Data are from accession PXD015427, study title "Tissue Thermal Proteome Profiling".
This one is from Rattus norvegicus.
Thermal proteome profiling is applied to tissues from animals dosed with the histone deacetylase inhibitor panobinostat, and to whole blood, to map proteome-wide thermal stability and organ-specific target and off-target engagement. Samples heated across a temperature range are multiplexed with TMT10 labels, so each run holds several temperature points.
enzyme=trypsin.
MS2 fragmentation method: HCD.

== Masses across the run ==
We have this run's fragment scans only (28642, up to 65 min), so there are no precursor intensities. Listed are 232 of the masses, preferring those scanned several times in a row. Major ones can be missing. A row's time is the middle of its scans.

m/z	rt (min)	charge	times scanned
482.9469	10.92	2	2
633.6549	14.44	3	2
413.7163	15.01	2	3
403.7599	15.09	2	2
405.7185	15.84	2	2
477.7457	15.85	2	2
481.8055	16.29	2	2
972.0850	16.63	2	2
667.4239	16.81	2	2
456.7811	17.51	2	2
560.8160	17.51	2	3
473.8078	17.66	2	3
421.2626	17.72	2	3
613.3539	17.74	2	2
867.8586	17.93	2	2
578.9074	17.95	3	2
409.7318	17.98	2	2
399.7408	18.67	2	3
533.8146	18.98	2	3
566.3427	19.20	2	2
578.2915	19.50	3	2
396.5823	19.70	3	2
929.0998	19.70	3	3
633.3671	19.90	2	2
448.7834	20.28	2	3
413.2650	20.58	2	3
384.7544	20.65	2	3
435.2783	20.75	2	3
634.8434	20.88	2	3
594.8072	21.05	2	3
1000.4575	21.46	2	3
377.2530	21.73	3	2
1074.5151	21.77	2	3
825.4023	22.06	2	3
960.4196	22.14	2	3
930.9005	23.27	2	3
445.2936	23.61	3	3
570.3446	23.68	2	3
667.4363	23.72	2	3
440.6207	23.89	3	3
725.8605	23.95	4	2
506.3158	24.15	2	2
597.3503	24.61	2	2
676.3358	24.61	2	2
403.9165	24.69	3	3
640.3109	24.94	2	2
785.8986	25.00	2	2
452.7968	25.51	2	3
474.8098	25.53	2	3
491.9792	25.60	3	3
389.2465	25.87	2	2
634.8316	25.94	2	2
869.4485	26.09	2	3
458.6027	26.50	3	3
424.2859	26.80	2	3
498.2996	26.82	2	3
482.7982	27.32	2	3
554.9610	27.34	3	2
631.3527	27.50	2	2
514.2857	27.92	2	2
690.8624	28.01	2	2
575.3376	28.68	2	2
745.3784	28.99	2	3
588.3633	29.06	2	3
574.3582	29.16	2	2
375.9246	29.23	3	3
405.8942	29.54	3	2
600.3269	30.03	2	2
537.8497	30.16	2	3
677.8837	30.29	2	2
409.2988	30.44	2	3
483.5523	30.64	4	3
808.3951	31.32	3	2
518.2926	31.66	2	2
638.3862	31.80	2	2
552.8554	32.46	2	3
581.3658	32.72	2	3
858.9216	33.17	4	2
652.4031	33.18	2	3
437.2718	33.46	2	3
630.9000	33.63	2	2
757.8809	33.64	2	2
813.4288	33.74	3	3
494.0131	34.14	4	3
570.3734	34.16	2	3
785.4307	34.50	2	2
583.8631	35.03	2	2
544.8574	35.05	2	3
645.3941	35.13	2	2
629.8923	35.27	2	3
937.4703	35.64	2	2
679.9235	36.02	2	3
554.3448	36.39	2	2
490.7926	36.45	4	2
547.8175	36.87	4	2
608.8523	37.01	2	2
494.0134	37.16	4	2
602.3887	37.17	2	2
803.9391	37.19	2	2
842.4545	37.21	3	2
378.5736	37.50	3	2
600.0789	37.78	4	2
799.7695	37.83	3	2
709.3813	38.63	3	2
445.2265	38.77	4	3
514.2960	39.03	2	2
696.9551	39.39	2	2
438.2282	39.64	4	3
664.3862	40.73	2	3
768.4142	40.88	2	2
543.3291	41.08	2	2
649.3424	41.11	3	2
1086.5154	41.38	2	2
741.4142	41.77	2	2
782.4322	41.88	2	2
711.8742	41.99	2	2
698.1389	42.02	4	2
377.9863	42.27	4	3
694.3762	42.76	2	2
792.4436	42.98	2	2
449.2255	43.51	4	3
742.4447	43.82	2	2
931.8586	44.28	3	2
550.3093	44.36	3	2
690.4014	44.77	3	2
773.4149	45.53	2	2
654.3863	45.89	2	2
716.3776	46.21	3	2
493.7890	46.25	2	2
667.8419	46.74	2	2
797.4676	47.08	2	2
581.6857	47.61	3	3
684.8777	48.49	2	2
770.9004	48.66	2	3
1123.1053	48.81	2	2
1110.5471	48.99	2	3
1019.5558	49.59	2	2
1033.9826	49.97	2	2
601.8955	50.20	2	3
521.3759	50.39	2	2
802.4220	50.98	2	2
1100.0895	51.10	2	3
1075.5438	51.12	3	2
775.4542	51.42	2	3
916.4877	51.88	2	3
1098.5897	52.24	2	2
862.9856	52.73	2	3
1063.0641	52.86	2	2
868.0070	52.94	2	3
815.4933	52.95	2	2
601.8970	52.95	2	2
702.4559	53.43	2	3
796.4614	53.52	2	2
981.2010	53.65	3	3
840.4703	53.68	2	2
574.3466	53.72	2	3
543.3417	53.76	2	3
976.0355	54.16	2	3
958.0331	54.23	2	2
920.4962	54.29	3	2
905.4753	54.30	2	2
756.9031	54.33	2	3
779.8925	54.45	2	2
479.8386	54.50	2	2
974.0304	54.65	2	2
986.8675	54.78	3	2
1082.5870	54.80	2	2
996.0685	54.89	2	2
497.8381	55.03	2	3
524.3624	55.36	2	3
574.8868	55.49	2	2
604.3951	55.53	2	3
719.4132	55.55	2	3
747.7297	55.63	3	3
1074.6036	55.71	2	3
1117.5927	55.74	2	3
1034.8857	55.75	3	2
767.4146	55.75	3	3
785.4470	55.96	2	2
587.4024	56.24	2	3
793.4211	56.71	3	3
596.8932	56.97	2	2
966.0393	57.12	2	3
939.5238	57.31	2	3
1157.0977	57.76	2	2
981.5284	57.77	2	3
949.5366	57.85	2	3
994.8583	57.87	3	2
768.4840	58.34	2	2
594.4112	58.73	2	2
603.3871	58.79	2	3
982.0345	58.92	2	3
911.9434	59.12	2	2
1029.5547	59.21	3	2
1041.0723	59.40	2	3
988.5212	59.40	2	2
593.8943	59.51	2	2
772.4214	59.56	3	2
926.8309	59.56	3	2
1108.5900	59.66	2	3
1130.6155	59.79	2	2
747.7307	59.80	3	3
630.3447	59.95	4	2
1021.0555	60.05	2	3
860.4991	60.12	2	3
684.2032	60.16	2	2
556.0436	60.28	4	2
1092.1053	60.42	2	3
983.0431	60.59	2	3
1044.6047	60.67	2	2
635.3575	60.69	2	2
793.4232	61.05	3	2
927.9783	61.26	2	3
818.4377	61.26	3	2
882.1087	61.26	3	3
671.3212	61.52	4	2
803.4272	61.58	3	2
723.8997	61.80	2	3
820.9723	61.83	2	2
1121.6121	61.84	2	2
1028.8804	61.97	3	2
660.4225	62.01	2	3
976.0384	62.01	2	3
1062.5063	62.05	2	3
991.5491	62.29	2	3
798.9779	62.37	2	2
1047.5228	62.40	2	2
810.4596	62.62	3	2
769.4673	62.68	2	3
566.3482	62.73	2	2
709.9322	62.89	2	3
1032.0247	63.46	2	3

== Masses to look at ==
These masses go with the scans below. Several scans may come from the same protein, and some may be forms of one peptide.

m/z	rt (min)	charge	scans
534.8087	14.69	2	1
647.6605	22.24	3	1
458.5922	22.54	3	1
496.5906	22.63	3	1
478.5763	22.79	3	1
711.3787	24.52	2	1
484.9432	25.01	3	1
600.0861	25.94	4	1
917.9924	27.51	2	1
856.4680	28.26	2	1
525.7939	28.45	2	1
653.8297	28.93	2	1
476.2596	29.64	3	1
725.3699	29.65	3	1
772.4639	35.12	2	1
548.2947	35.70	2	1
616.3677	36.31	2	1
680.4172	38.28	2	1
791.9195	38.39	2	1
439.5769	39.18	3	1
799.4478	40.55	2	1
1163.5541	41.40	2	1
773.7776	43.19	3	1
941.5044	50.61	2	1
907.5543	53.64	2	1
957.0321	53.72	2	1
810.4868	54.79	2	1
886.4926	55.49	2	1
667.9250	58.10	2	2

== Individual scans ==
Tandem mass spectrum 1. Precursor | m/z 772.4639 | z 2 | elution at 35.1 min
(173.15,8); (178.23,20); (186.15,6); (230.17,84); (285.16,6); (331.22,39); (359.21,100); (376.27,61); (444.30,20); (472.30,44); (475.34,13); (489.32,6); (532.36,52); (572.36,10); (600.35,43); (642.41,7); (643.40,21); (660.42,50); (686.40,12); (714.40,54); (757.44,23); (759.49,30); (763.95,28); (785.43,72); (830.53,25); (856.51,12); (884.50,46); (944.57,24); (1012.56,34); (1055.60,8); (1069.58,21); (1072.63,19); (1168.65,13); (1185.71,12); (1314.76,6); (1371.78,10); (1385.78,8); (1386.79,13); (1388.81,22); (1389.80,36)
Rank 1: (+229.16)-EIQNAVQGVK(+229.16) 99%
Source protein: Clusterin (Clu, Q6P7S6)
Fragment annotation: tag ion = 230.17; NAV internal = 285.16; a1 = 331.22; b1 = 359.21; y1 = 376.27; a2 = 444.30; b2 = 472.30; y2 = 475.34; y3 = 532.36; a3 = 572.36; b3 = 600.35; y4-H2O = 642.41; y4-NH3 = 643.40; y4 = 660.42; a4 = 686.40; b4 = 714.40; a5 = 757.44; y5 = 759.49; prec-NH3++ = 763.95; b5 = 785.43; y6 = 830.53; a6 = 856.51; b6 = 884.50; y7 = 944.57; b7 = 1012.56; y8-NH3 = 1055.60; b8 = 1069.58; y8 = 1072.63; b9 = 1168.65; y9 = 1185.71

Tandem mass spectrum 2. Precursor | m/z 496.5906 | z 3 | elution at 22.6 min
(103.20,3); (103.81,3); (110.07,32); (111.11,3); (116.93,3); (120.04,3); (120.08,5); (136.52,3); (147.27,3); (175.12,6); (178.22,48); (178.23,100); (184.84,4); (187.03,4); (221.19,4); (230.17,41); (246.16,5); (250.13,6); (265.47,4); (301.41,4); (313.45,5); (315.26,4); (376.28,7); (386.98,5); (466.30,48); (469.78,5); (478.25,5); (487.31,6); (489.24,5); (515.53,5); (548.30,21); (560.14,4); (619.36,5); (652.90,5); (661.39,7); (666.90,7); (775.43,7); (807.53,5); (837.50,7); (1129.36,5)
Rank 1: (+229.16)-NGFLNSHNEAR 75%
Source protein: GLIPR1 like 1 (Glipr1l1, D3ZI91), if the peptide is right
Fragment annotation: imm H = 110.07; imm F = 120.08; y1 = 175.12; tag ion = 230.17; y2 = 246.16; y4 = 489.24; b3 = 548.30; b4 = 661.39; b5 = 775.43

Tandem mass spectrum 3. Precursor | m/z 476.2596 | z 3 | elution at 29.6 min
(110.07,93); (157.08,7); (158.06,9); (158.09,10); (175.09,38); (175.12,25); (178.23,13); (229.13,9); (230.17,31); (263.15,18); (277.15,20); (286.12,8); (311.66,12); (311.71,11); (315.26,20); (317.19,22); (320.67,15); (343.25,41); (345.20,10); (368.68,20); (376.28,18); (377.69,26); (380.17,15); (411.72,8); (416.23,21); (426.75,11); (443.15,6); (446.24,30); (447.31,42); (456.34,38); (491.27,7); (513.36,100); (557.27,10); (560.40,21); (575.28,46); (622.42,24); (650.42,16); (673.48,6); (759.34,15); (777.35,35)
Rank 1: unknown

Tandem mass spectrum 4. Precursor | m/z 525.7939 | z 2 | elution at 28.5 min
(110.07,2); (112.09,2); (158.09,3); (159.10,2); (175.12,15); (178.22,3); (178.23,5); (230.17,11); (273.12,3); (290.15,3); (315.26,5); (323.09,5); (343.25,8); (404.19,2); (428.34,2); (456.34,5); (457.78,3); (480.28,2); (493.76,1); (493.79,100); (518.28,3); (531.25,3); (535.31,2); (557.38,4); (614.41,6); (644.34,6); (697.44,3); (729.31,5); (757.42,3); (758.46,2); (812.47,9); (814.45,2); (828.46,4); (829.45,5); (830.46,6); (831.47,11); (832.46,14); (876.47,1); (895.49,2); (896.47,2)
Rank 1: (+229.16)-LITGM(+15.99)DR 99%
Source protein: peptidylprolyl isomerase (Fkbp10, Q5U2V1)
Fragment annotation: imm R-NH3 = 112.09; y1-NH3 = 158.09; y1 = 175.12; tag ion = 230.17; y2-NH3 = 273.12; y2 = 290.15; a1 = 315.26; b1 = 343.25; a2 = 428.34; b2 = 456.34; prec-CH4SO++ = 493.79; y5-CH4SO = 531.25; b3 = 557.38; b4 = 614.41; y6-CH4SO = 644.34; b5-CH4SO = 697.44; b6-CH4SO = 812.47; b6 = 876.47

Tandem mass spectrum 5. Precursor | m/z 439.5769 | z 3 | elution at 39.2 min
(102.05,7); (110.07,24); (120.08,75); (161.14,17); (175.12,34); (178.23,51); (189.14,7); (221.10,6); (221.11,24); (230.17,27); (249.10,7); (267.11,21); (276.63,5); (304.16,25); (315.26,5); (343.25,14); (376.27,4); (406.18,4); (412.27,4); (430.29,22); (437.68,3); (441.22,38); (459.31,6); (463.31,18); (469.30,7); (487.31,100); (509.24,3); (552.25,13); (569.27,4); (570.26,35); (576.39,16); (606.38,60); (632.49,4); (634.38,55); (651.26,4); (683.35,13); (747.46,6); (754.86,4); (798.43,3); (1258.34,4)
Rank 1: (+229.16)-LSGFLEHER 99%
Source protein: Sperm antigen with calponin homology and coiled-coil domains 1 (Specc1, A0A0G2K5D7)
Fragment annotation: imm E = 102.05; imm H = 110.07; imm F = 120.08; y1 = 175.12; y3++ = 221.11; tag ion = 230.17; EH-H2O internal = 249.10; EH internal = 267.11; y4-H2O++ = 276.63; y2 = 304.16; a1 = 315.26; b1 = 343.25; b2-H2O = 412.27; b2 = 430.29; y3 = 441.22; a3 = 459.31; b3-H2O = 469.30; b3 = 487.31; LEHE internal = 509.24; y4-H2O = 552.25; y4 = 570.26; a4 = 606.38; b4 = 634.38; y5 = 683.35; b5 = 747.46

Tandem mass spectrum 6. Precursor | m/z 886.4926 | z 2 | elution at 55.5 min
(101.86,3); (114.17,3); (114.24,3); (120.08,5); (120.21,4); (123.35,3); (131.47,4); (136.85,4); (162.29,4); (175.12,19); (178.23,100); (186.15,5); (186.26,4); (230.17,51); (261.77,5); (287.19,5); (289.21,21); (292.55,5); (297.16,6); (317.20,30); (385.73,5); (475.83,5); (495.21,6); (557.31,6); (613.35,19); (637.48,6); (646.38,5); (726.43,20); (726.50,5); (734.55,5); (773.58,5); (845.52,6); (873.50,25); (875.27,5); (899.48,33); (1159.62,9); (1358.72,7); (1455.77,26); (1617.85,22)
Rank 1: (+229.16)-SPAQLFPC(+57.02)PSVLAR 90%
Source protein: Dynamin-binding protein (Dnmbp, M0R4F8)
Fragment annotation: imm F = 120.08; y1 = 175.12; tag ion = 230.17; a1 = 289.21; PAQ internal = 297.16; b1 = 317.20; PAQLF internal = 557.31; b4 = 613.35; b5 = 726.43; b6 = 873.50; y8 = 899.48; y10 = 1159.62; y12 = 1358.72; y13 = 1455.77

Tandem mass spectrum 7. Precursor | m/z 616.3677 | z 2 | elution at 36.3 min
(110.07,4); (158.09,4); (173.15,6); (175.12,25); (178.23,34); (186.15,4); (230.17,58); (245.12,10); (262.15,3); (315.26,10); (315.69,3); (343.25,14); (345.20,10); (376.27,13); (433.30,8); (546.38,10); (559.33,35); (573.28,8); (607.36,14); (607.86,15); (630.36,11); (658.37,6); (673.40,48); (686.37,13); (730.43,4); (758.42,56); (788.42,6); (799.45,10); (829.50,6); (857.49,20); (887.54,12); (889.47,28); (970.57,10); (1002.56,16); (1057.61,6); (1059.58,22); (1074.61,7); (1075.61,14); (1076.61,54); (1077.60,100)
Rank 1: (+229.16)-LTDAQVLSR 90%
Source protein: Replication factor C subunit 2 (Rfc2, Q641W4)
Fragment annotation: y1-NH3 = 158.09; y1 = 175.12; tag ion = 230.17; y2-NH3 = 245.12; y2 = 262.15; a1 = 315.26; b1 = 343.25; b3 = 559.33; prec-H2O++ = 607.36; prec-H2O++ isotope = 607.86; b4 = 630.36; y6 = 673.40; a5 = 730.43; b5 = 758.42; y7 = 788.42; a6 = 829.50; b6 = 857.49; y8 = 889.47; b7 = 970.57; b8 = 1057.61

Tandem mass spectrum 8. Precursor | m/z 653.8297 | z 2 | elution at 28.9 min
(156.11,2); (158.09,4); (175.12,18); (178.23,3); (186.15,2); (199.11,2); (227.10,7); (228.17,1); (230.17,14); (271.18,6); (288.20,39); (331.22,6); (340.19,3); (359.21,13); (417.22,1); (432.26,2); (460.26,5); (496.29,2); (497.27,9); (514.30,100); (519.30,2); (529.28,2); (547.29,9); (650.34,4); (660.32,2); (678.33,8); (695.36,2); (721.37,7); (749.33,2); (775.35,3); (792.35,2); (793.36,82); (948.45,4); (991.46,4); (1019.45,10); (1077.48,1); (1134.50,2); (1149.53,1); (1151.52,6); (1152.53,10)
Rank 1: (+229.16)-ETSMDPELR 99%
Source protein: Sepiapterin reductase (Spr, P18297)
Fragment annotation: y1-NH3 = 158.09; y1 = 175.12; PE-CO internal = 199.11; PE internal = 227.10; tag ion = 230.17; y2-NH3 = 271.18; y2 = 288.20; a1 = 331.22; PEL internal = 340.19; b1 = 359.21; a2 = 432.26; b2 = 460.26; y4-H2O = 496.29; y4-NH3 = 497.27; y4 = 514.30; a3 = 519.30; b3-H2O = 529.28; b3 = 547.29; a4 = 650.34; b4-H2O = 660.32; b4 = 678.33; b5-H2O = 775.35; b5 = 793.36; y8 = 948.45; a7 = 991.46; b7 = 1019.45

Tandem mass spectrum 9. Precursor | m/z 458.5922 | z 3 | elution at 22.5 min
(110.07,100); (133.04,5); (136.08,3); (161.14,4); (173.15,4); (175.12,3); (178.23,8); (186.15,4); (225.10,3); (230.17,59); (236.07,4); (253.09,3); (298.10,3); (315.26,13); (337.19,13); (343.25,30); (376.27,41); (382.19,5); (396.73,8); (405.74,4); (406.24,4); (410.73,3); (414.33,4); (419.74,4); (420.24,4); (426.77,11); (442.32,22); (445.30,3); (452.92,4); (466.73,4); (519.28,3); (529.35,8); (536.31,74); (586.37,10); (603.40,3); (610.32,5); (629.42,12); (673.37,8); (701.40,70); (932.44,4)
Rank 1: (+229.16)-LVSGDHC(+57.02)K(+229.16) 99%
Source protein: E3 ubiquitin-protein ligase CHFR (Chfr, A0A8J8XDG1)
Fragment annotation: imm H = 110.07; imm C(cam) = 133.04; DH-CO internal = 225.10; tag ion = 230.17; DH internal = 253.09; HC(+57.02) internal = 298.10; a1 = 315.26; y3++ = 337.19; b1 = 343.25; y1 = 376.27; b6-H2O++ = 410.73; a2 = 414.33; b6++ = 419.74; b6++ isotope = 420.24; b2 = 442.32; y6++ = 466.73; y2-NH3 = 519.28; b3 = 529.35; y2 = 536.31; b4 = 586.37; y3 = 673.37; b5 = 701.40; y6 = 932.44

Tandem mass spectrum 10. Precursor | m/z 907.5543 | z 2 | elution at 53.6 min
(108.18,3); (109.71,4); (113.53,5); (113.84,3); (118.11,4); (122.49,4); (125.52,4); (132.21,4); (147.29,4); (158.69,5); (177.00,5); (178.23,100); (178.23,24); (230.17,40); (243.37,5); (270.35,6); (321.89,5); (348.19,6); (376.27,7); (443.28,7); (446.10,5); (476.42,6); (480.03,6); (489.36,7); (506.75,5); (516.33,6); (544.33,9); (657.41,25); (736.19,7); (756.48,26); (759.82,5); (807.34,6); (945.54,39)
Rank 1: (+229.16)-VNTIVIPETELK(+229.16) 99%
Source protein: Cadherin-related family member 5 (Cdhr5, Q9JIK1)
Fragment annotation: tag ion = 230.17; y1 = 376.27; b2 = 443.28; y2 = 489.36; a3 = 516.33; b3 = 544.33; b4 = 657.41; b5 = 756.48; y6 = 945.54

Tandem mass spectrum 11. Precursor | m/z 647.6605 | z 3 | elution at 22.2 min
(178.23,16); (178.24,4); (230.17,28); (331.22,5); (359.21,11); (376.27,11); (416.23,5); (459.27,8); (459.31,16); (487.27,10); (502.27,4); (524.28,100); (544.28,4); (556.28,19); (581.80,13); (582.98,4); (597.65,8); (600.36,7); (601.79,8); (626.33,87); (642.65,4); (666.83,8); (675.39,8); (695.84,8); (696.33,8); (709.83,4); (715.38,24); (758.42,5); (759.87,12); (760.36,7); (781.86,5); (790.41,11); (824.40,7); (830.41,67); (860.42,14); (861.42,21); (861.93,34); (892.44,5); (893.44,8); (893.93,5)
Rank 1: (+229.16)-EGALDDTRDSEM(+15.99)K(+229.16) 99%
Source protein: Clusterin (Clu, Q6P7S6)
Fragment annotation: tag ion = 230.17; a1 = 331.22; b1 = 359.21; y1 = 376.27; b2 = 416.23; a3 = 459.27; y2-CH4SO = 459.31; b3 = 487.27; y7-CH4SO++ = 524.28; b8++ = 544.28; y7++ = 556.28; b4 = 600.36; b9++ = 601.79; prec-CH4SO+++ = 626.33; y4-CH4SO = 675.39; b11++ = 709.83; b5 = 715.38; y5-CH4SO = 790.41; b6 = 830.41

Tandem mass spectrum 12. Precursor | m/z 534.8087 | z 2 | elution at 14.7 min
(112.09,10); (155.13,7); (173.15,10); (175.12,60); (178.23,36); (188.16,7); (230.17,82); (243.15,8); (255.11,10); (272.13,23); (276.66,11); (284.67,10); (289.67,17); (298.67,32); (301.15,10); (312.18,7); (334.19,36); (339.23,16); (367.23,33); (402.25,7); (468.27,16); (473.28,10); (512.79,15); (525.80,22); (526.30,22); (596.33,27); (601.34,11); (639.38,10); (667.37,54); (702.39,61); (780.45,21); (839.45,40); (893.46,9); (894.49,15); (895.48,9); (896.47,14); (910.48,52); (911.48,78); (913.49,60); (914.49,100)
Rank 1: (+229.16)-HTQALNR 99%
Source protein: Early endosome antigen 1 (Eea1, A0A8I6AIN6)
Fragment annotation: imm R-NH3 = 112.09; y1 = 175.12; tag ion = 230.17; y2-NH3 = 272.13; TQA internal = 301.15; b4++ = 334.19; a1 = 339.23; b1 = 367.23; y3 = 402.25; b2 = 468.27; y4 = 473.28; prec-H2O++ = 525.80; prec-NH3++ = 526.30; b3 = 596.33; y5 = 601.34; a4 = 639.38; b4 = 667.37; y6 = 702.39; b5 = 780.45

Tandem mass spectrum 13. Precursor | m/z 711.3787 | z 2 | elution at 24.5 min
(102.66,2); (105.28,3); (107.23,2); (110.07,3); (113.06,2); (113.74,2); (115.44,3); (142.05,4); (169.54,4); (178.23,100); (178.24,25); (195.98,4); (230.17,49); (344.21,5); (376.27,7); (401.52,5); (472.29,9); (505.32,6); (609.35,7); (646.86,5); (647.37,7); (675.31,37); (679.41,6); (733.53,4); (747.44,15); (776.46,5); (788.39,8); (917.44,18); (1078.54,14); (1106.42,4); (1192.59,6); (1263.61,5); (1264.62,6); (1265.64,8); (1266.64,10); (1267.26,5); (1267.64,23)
Rank 1: (+229.16)-NSEDLEEK(+229.16) 99%
Source protein: Phosphodiesterase (Pde1a, A0A8I5Y792)
Fragment annotation: tag ion = 230.17; b1 = 344.21; y1 = 376.27; y2 = 505.32; b4 = 675.31; y4 = 747.44; b5 = 788.39; b6 = 917.44; y7 = 1078.54

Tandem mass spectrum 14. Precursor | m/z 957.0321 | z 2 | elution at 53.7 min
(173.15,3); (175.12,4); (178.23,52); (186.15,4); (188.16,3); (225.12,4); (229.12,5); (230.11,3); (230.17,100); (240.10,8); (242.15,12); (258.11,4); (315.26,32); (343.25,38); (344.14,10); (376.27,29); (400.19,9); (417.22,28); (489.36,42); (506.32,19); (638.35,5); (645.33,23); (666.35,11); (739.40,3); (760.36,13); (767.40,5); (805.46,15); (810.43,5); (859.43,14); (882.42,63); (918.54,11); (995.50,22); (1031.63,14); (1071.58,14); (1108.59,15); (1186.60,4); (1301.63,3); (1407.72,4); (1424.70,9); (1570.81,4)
Rank 1: (+229.16)-IYC(+57.02)TDLLSNDLK(+229.16) 90%
Source protein: Sperm acrosome membrane-associated protein 3 (Spaca3, F1M6E7)
Fragment annotation: DL internal = 229.12; tag ion = 230.17; a1 = 315.26; b1 = 343.25; y1 = 376.27; y2 = 489.36; b2 = 506.32; a3 = 638.35; b3 = 666.35; a4 = 739.40; b4 = 767.40; y5 = 805.46; b5 = 882.42; y6 = 918.54; b6 = 995.50; y7 = 1031.63; b7 = 1108.59; y10 = 1407.72; b10 = 1424.70; y11 = 1570.81

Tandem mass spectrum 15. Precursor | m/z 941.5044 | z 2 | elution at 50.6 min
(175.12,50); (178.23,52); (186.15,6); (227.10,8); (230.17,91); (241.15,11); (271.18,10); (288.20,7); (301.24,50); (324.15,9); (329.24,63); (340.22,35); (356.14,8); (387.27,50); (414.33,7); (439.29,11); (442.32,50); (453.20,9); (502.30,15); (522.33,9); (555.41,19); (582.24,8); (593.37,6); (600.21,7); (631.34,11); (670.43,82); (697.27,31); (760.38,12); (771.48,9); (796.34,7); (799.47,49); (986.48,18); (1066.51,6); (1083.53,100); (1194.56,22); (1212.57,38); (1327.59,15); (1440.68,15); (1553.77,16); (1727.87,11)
Rank 1: (+229.16)-VLLDEPPEEEDVLR 99%
Source protein: Testis development-related protein (Tdrp, Q498E2)
Fragment annotation: y1 = 175.12; EP internal = 227.10; tag ion = 230.17; y2-NH3 = 271.18; y2 = 288.20; a1 = 301.24; EPP internal = 324.15; b1 = 329.24; PEE internal = 356.14; y3 = 387.27; a2 = 414.33; b2 = 442.32; EPPE internal = 453.20; y4 = 502.30; b3 = 555.41; PPEEE internal = 582.24; PEEED internal = 600.21; y5 = 631.34; b4 = 670.43; PPEEED internal = 697.27; y6 = 760.38; a5 = 771.48; b5 = 799.47; y8 = 986.48; y9-NH3 = 1066.51; y9 = 1083.53; y10-H2O = 1194.56; y10 = 1212.57; y11 = 1327.59; y12 = 1440.68; y13 = 1553.77

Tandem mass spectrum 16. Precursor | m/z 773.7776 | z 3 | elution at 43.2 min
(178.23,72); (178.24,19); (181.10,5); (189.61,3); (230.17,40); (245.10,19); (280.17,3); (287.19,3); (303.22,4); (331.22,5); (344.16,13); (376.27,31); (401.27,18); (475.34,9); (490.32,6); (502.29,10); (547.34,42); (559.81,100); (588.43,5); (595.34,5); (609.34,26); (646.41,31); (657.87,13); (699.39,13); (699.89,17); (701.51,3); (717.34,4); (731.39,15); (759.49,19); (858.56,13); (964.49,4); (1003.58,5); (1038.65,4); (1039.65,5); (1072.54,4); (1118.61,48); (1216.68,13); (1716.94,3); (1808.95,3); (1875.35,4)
Rank 1: (+229.16)-VK(+229.16)DSDDVPM(+15.99)VLVGNK(+229.16) 99%
Source protein: GTPase HRas (Hras, P20171) (or a close relative)
Fragment annotation: tag ion = 230.17; PM(+15.99) internal = 245.10; VPM(+15.99) internal = 344.16; y1 = 376.27; b3++ = 401.27; y2 = 490.32; b5++ = 502.29; y3 = 547.34; b6++ = 559.81; b7++ = 609.34; y4 = 646.41; b8++ = 657.87; b9++ = 731.39; y5 = 759.49; y6 = 858.56; b5 = 1003.58; y8-CH4SO = 1038.65; y8-CH4SO isotope = 1039.65; b6 = 1118.61

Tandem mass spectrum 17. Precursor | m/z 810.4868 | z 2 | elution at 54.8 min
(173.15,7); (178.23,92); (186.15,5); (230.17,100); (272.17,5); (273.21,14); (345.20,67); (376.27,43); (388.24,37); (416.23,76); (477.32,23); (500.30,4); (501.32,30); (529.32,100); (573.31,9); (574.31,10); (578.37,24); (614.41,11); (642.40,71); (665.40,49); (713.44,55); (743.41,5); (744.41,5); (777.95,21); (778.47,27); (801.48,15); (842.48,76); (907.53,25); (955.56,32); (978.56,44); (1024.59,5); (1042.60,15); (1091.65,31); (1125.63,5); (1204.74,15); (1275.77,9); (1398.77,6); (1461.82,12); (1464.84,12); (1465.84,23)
Rank 1: (+229.16)-DALLAELSTTK(+229.16) 99%
Source protein: Early endosome antigen 1 (Eea1, A0A8I6AIN6)
Fragment annotation: tag ion = 230.17; b1 = 345.20; y1 = 376.27; a2 = 388.24; b2 = 416.23; y2 = 477.32; a3 = 501.32; b3 = 529.32; y3 = 578.37; a4 = 614.41; b4 = 642.40; y4 = 665.40; b5 = 713.44; prec-H2O++ = 801.48; b6 = 842.48; y6 = 907.53; b7 = 955.56; y7 = 978.56; b8-H2O = 1024.59; b8 = 1042.60; y8 = 1091.65; b9-H2O = 1125.63; y9 = 1204.74; y10 = 1275.77

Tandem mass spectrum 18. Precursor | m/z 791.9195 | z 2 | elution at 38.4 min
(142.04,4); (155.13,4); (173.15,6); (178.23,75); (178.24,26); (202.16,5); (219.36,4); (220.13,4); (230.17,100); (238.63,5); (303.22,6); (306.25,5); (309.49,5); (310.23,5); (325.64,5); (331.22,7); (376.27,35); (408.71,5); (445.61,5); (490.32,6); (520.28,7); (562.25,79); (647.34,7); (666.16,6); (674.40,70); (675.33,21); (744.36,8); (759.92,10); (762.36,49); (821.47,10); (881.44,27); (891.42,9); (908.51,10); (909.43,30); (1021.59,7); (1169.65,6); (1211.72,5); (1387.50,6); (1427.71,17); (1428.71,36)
Rank 1: (+229.16)-GC(+57.02)DLSFPSNK(+229.16) 99%
Source protein: E3 ubiquitin-protein ligase CHFR (Chfr, A0A8J8XDG1)
Fragment annotation: tag ion = 230.17; y1 = 376.27; y2 = 490.32; b3 = 562.25; a4 = 647.34; y4 = 674.40; b4 = 675.33; b5-H2O = 744.36; b5 = 762.36; y5 = 821.47; a6 = 881.44; b6-H2O = 891.42; y6 = 908.51; b6 = 909.43; y7 = 1021.59

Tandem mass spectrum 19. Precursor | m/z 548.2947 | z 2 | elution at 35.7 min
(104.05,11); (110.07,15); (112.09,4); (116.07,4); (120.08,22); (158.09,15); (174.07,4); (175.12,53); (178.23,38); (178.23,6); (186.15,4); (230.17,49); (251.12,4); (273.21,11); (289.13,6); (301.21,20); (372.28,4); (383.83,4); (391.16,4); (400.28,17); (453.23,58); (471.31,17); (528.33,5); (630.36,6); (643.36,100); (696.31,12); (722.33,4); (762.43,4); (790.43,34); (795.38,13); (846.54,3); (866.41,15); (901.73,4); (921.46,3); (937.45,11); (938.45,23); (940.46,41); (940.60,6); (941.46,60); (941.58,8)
Rank 1: (+229.16)-AVAGDFMR 99%
Source protein: peptidylprolyl isomerase (Fkbp10, Q5U2V1)
Fragment annotation: imm M = 104.05; imm R-NH3 = 112.09; imm F = 120.08; y1-NH3 = 158.09; y1 = 175.12; tag ion = 230.17; a1 = 273.21; y2-NH3 = 289.13; b1 = 301.21; a2 = 372.28; AGDF internal = 391.16; b2 = 400.28; y3 = 453.23; b3 = 471.31; b4 = 528.33; b5 = 643.36; y6 = 696.31; a6 = 762.43; b6 = 790.43; y7 = 795.38; b7 = 921.46

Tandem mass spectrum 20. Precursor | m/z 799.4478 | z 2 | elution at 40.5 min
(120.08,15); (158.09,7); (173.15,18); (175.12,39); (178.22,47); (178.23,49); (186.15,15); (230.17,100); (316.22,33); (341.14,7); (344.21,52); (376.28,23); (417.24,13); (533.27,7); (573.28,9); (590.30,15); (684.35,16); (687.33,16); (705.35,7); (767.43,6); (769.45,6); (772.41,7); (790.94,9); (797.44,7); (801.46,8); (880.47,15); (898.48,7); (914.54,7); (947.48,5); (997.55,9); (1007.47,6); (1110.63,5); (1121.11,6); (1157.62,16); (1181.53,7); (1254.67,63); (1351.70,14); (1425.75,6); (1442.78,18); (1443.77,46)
Rank 1: (+229.16)-NPNELTVLANQR 99%
Source protein: Dynamin-binding protein (Dnmbp, M0R4F8)
Fragment annotation: y1-NH3 = 158.09; y1 = 175.12; tag ion = 230.17; a1 = 316.22; PNE internal = 341.14; b1 = 344.21; b4 = 684.35; prec-NH3++ = 790.94; b5 = 797.44; y7 = 801.46; b6-H2O = 880.47; b6 = 898.48; y8 = 914.54; b7 = 997.55; b8 = 1110.63; y10 = 1157.62; y11 = 1254.67

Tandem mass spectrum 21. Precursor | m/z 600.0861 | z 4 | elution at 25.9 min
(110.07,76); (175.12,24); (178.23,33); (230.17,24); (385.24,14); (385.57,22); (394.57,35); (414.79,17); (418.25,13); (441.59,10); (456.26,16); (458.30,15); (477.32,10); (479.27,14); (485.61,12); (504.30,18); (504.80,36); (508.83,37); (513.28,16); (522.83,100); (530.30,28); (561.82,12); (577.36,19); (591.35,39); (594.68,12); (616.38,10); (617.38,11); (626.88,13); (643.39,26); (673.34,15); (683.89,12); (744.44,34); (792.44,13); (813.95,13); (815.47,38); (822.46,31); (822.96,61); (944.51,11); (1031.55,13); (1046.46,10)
Rank 1: (+229.16)-K(+229.16)LQSEHANSEATINQLR 99%
Source protein: Early endosome antigen 1 (Eea1, A0A8I6AIN6)
Fragment annotation: imm H = 110.07; y1 = 175.12; tag ion = 230.17; b6+++ = 394.57; b3++ = 414.79; b7+++ = 418.25; b8+++ = 456.26; b4++ = 458.30; b5++ = 522.83; y4 = 530.30; b6++ = 591.35; b7++ = 626.88; y5 = 643.39; b8++ = 683.89; y6 = 744.44; y7 = 815.47; y8 = 944.51; y9 = 1031.55

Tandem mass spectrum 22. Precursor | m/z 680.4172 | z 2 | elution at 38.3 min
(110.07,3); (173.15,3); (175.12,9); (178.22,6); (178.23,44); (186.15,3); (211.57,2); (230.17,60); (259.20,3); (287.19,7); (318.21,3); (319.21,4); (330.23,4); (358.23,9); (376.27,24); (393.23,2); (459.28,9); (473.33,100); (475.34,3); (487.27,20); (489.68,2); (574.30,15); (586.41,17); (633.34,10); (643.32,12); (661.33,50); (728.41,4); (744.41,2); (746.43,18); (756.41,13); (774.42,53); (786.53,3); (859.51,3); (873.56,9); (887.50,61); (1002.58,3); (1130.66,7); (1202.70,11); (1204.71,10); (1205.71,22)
Rank 1: (+229.16)-GAESSILPK(+229.16) 99%
Source protein: Phospholipid-transporting ATPase (Atp11b, A0A8I6ATU1)
Fragment annotation: tag ion = 230.17; a1 = 259.20; b1 = 287.19; a2 = 330.23; b2 = 358.23; y1 = 376.27; a3 = 459.28; y2 = 473.33; b3 = 487.27; b4 = 574.30; y3 = 586.41; a5 = 633.34; b5-H2O = 643.32; b5 = 661.33; a6 = 746.43; b6-H2O = 756.41; b6 = 774.42; y5 = 786.53; a7 = 859.51; y6 = 873.56; b7 = 887.50

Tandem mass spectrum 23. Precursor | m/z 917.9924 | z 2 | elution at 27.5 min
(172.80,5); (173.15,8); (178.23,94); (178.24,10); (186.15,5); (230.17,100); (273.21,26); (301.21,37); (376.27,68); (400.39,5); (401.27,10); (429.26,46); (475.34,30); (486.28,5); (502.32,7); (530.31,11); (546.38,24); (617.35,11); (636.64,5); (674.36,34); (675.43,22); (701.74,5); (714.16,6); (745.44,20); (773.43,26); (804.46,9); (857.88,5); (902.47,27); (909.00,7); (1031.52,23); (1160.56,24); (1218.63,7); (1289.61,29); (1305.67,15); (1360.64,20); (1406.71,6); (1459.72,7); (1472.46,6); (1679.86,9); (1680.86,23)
Rank 1: (+229.16)-AQTSGVEEEEAVK(+229.16) 99%
Source protein: MLLT10, histone lysine methyltransferase DOT1L cofactor (Mllt10, A0A8I5ZT80)
Fragment annotation: tag ion = 230.17; a1 = 273.21; b1 = 301.21; y1 = 376.27; a2 = 401.27; b2 = 429.26; y2 = 475.34; a3 = 502.32; b3 = 530.31; y3 = 546.38; b4 = 617.35; b5 = 674.36; y4 = 675.43; a6 = 745.44; b6 = 773.43; y5 = 804.46; b7 = 902.47; prec-H2O++ = 909.00; b8 = 1031.52; b9 = 1160.56; y9 = 1218.63; b10 = 1289.61; y10 = 1305.67; b11 = 1360.64; y11 = 1406.71; b12 = 1459.72

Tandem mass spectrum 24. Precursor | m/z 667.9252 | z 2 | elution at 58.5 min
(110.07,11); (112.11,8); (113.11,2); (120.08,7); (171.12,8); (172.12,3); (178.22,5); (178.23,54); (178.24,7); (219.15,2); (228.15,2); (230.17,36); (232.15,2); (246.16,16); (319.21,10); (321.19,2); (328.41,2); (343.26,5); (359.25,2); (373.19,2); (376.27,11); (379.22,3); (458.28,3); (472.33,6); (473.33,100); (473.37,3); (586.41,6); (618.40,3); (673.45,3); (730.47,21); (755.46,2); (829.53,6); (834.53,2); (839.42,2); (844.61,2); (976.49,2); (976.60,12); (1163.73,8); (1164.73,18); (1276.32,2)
Rank 1: no reliable match

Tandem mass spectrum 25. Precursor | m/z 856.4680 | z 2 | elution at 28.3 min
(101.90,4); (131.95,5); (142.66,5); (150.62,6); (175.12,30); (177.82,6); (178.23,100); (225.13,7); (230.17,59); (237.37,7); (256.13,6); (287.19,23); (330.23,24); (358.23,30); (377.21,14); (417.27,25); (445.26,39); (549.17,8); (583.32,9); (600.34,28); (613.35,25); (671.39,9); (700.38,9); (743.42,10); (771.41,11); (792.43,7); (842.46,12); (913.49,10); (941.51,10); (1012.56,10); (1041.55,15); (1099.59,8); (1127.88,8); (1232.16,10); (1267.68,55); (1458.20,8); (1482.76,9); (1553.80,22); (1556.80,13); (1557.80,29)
Rank 1: (+229.16)-GASPASAAAQAPGASLR 99%
Source protein: Testis development-related protein (Tdrp, Q498E2)
Fragment annotation: y1 = 175.12; tag ion = 230.17; ASP internal = 256.13; b1 = 287.19; a2 = 330.23; b2 = 358.23; a3 = 417.27; b3 = 445.26; y6-NH3 = 583.32; y6 = 600.34; b5 = 613.35; y7 = 671.39; b6 = 700.38; a7 = 743.42; b7 = 771.41; b8 = 842.46; b9 = 913.49; y10 = 941.51; y11 = 1012.56; b10 = 1041.55; y12 = 1099.59; y14 = 1267.68

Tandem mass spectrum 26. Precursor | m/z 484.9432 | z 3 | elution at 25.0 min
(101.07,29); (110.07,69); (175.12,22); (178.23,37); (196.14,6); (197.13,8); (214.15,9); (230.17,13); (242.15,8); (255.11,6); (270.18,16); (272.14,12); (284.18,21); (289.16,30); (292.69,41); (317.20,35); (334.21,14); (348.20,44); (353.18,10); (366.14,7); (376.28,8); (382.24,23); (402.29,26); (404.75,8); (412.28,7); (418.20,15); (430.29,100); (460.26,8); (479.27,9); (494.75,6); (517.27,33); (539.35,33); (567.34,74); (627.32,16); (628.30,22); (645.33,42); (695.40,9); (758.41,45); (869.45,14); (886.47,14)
Rank 1: (+229.16)-SLHQLQVENR 99%
Source protein: MLLT10, histone lysine methyltransferase DOT1L cofactor (Mllt10, A0A8I5ZT80)
Fragment annotation: imm Q = 101.07; imm H = 110.07; y1 = 175.12; QL-CO internal = 214.15; tag ion = 230.17; QL internal = 242.15; y2-NH3 = 272.14; b3++ = 284.18; y2 = 289.16; b1 = 317.20; b4++ = 348.20; a2 = 402.29; b5++ = 404.75; b2-H2O = 412.28; y3 = 418.20; b2 = 430.29; b6-NH3++ = 460.26; prec-NH3+++ = 479.27; y4 = 517.27; a3 = 539.35; b3 = 567.34; y5-H2O = 627.32; y5-NH3 = 628.30; y5 = 645.33; b4 = 695.40; y6 = 758.41; y7-NH3 = 869.45; y7 = 886.47

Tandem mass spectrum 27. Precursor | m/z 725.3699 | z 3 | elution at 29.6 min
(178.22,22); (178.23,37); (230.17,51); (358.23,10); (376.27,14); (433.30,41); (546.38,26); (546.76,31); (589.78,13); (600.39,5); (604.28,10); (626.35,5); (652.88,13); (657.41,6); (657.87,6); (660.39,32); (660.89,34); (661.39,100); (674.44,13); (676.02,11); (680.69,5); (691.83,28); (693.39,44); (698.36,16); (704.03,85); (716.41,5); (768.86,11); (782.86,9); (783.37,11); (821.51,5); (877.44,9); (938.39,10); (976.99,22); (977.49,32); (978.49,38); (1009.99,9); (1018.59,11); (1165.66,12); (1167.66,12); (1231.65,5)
Rank 1: (+229.16)-QSSSSRDDNM(+15.99)FQIGK(+229.16) 99%
Source protein: Activated RNA polymerase II transcriptional coactivator p15 (Sub1, Q63396)
Fragment annotation: tag ion = 230.17; b1 = 358.23; y1 = 376.27; y2 = 433.30; y3 = 546.38; b8++ = 546.76; y4-NH3 = 657.41; y4 = 674.44; prec-CH4SO+++ = 704.03; y5 = 821.51; b7 = 977.49; b7 isotope = 978.49; y7-CH4SO = 1018.59

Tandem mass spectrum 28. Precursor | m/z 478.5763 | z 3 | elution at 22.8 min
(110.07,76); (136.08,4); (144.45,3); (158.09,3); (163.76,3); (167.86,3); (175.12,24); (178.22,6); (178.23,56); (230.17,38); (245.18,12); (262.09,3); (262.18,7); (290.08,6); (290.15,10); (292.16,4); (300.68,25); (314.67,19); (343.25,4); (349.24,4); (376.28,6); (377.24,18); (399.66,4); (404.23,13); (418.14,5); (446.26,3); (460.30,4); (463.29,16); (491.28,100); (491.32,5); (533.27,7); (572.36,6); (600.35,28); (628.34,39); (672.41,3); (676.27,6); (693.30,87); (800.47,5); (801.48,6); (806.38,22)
Rank 1: (+229.16)-FNHIC(+57.02)EQTR 99%
Source protein: E3 ubiquitin-protein ligase CHFR (Chfr, A0A8J8XDG1)
Fragment annotation: imm H = 110.07; y1-NH3 = 158.09; y1 = 175.12; tag ion = 230.17; C(+57.02)E-CO internal = 262.09; C(+57.02)E internal = 290.08; b3++ = 314.67; a1 = 349.24; b1 = 377.24; y3 = 404.23; C(+57.02)EQ internal = 418.14; a2 = 463.29; b2 = 491.28; y4 = 533.27; a3 = 600.35; b3 = 628.34; y5-NH3 = 676.27; y5 = 693.30; y6 = 806.38

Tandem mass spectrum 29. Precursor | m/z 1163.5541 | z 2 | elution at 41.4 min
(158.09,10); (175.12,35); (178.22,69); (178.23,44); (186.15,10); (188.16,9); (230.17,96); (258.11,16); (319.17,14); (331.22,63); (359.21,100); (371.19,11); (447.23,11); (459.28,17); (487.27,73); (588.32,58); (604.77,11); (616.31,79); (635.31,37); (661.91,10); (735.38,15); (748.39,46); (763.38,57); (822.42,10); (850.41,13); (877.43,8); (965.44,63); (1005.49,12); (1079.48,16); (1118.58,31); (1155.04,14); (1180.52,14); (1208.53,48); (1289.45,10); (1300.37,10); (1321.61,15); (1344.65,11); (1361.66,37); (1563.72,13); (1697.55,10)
Rank 1: (+229.16)-EQEFSDNELQELSTQGSR 99%
Source protein: Clusterin (Clu, Q6P7S6)
Fragment annotation: y1-NH3 = 158.09; y1 = 175.12; tag ion = 230.17; QE internal = 258.11; y3 = 319.17; a1 = 331.22; b1 = 359.21; ELQ internal = 371.19; y4 = 447.23; a2 = 459.28; b2 = 487.27; a3 = 588.32; b3 = 616.31; y6 = 635.31; a4 = 735.38; y7 = 748.39; b4 = 763.38; a5 = 822.42; b5 = 850.41; y8 = 877.43; b6 = 965.44; y9 = 1005.49; b7 = 1079.48; y10 = 1118.58; prec-NH3++ = 1155.04; a8 = 1180.52; b8 = 1208.53; b9 = 1321.61; y12 = 1361.66; y14 = 1563.72

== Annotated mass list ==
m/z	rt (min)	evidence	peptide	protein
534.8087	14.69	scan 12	(+229.16)-HTQALNR	Eea1
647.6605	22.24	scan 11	(+229.16)-EGALDDTRDSEM(+15.99)K(+229.16)	Clu
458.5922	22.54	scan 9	(+229.16)-LVSGDHC(+57.02)K(+229.16)	Chfr
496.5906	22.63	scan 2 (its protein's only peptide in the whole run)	(+229.16)-NGFLNSHNEAR (uncertain)	Glipr1l1, if the peptide is right (rests on one peptide)
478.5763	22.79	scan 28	(+229.16)-FNHIC(+57.02)EQTR	Chfr
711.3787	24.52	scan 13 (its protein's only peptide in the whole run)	(+229.16)-NSEDLEEK(+229.16)	Pde1a (rests on one peptide)
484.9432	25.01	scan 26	(+229.16)-SLHQLQVENR	Mllt10
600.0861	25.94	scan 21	(+229.16)-K(+229.16)LQSEHANSEATINQLR	Eea1
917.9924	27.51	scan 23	(+229.16)-AQTSGVEEEEAVK(+229.16)	Mllt10
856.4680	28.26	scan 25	(+229.16)-GASPASAAAQAPGASLR	Tdrp
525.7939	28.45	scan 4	(+229.16)-LITGM(+15.99)DR	Fkbp10
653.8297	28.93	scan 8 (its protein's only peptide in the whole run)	(+229.16)-ETSMDPELR	Spr (rests on one peptide)
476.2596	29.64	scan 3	no label	-
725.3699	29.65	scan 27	(+229.16)-QSSSSRDDNM(+15.99)FQIGK(+229.16)	Sub1
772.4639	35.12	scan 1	(+229.16)-EIQNAVQGVK(+229.16)	Clu
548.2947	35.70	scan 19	(+229.16)-AVAGDFMR	Fkbp10
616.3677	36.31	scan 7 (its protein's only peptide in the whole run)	(+229.16)-LTDAQVLSR	Rfc2 (rests on one peptide)
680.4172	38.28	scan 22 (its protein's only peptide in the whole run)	(+229.16)-GAESSILPK(+229.16)	Atp11b (rests on one peptide)
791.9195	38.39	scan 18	(+229.16)-GC(+57.02)DLSFPSNK(+229.16)	Chfr
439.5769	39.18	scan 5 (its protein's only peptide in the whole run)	(+229.16)-LSGFLEHER	Specc1 (rests on one peptide)
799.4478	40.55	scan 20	(+229.16)-NPNELTVLANQR	Dnmbp
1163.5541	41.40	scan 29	(+229.16)-EQEFSDNELQELSTQGSR	Clu
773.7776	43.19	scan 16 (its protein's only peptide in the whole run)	(+229.16)-VK(+229.16)DSDDVPM(+15.99)VLVGNK(+229.16)	Hras (or a close relative) (rests on one peptide)
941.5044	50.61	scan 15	(+229.16)-VLLDEPPEEEDVLR	Tdrp
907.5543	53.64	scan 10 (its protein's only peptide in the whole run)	(+229.16)-VNTIVIPETELK(+229.16)	Cdhr5 (rests on one peptide)
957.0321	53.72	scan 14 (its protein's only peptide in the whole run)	(+229.16)-IYC(+57.02)TDLLSNDLK(+229.16)	Spaca3 (rests on one peptide)
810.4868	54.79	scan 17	(+229.16)-DALLAELSTTK(+229.16)	Eea1
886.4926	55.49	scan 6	(+229.16)-SPAQLFPC(+57.02)PSVLAR	Dnmbp
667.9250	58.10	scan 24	no label	-

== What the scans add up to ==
- Scans 1, 11 and 29: 3 peptides of Clusterin (Clu, Q6P7S6). These scans cover residues 22-39, 44-53 and 81-93 of its 447 residues.
- Scans 4 and 19: 2 peptides of peptidylprolyl isomerase (Fkbp10, Q5U2V1). These scans cover residues 103-109 and 288-295 of its 587 residues.
- Scans 6 and 20: 2 peptides of Dynamin-binding protein (Dnmbp, M0R4F8). These scans cover residues 684-697 and 1528-1539 of its 1577 residues.
- Scans 9, 18 and 28: 3 peptides of E3 ubiquitin-protein ligase CHFR (Chfr, A0A8J8XDG1). These scans cover residues 45-62 and 653-661 of its 664 residues.
- Scans 12, 17 and 21: 3 peptides of Early endosome antigen 1 (Eea1, A0A8I6AIN6). These scans cover residues 404-420, 996-1006 and 1488-1494 of its 1558 residues.
- Scans 15 and 25: 2 peptides of Testis development-related protein (Tdrp, Q498E2). These scans cover residues 9-39 of its 182 residues.
- Scans 23 and 26: 2 peptides of MLLT10, histone lysine methyltransferase DOT1L cofactor (Mllt10, A0A8I5ZT80). These scans cover residues 509-521 and 794-803 of its 1114 residues.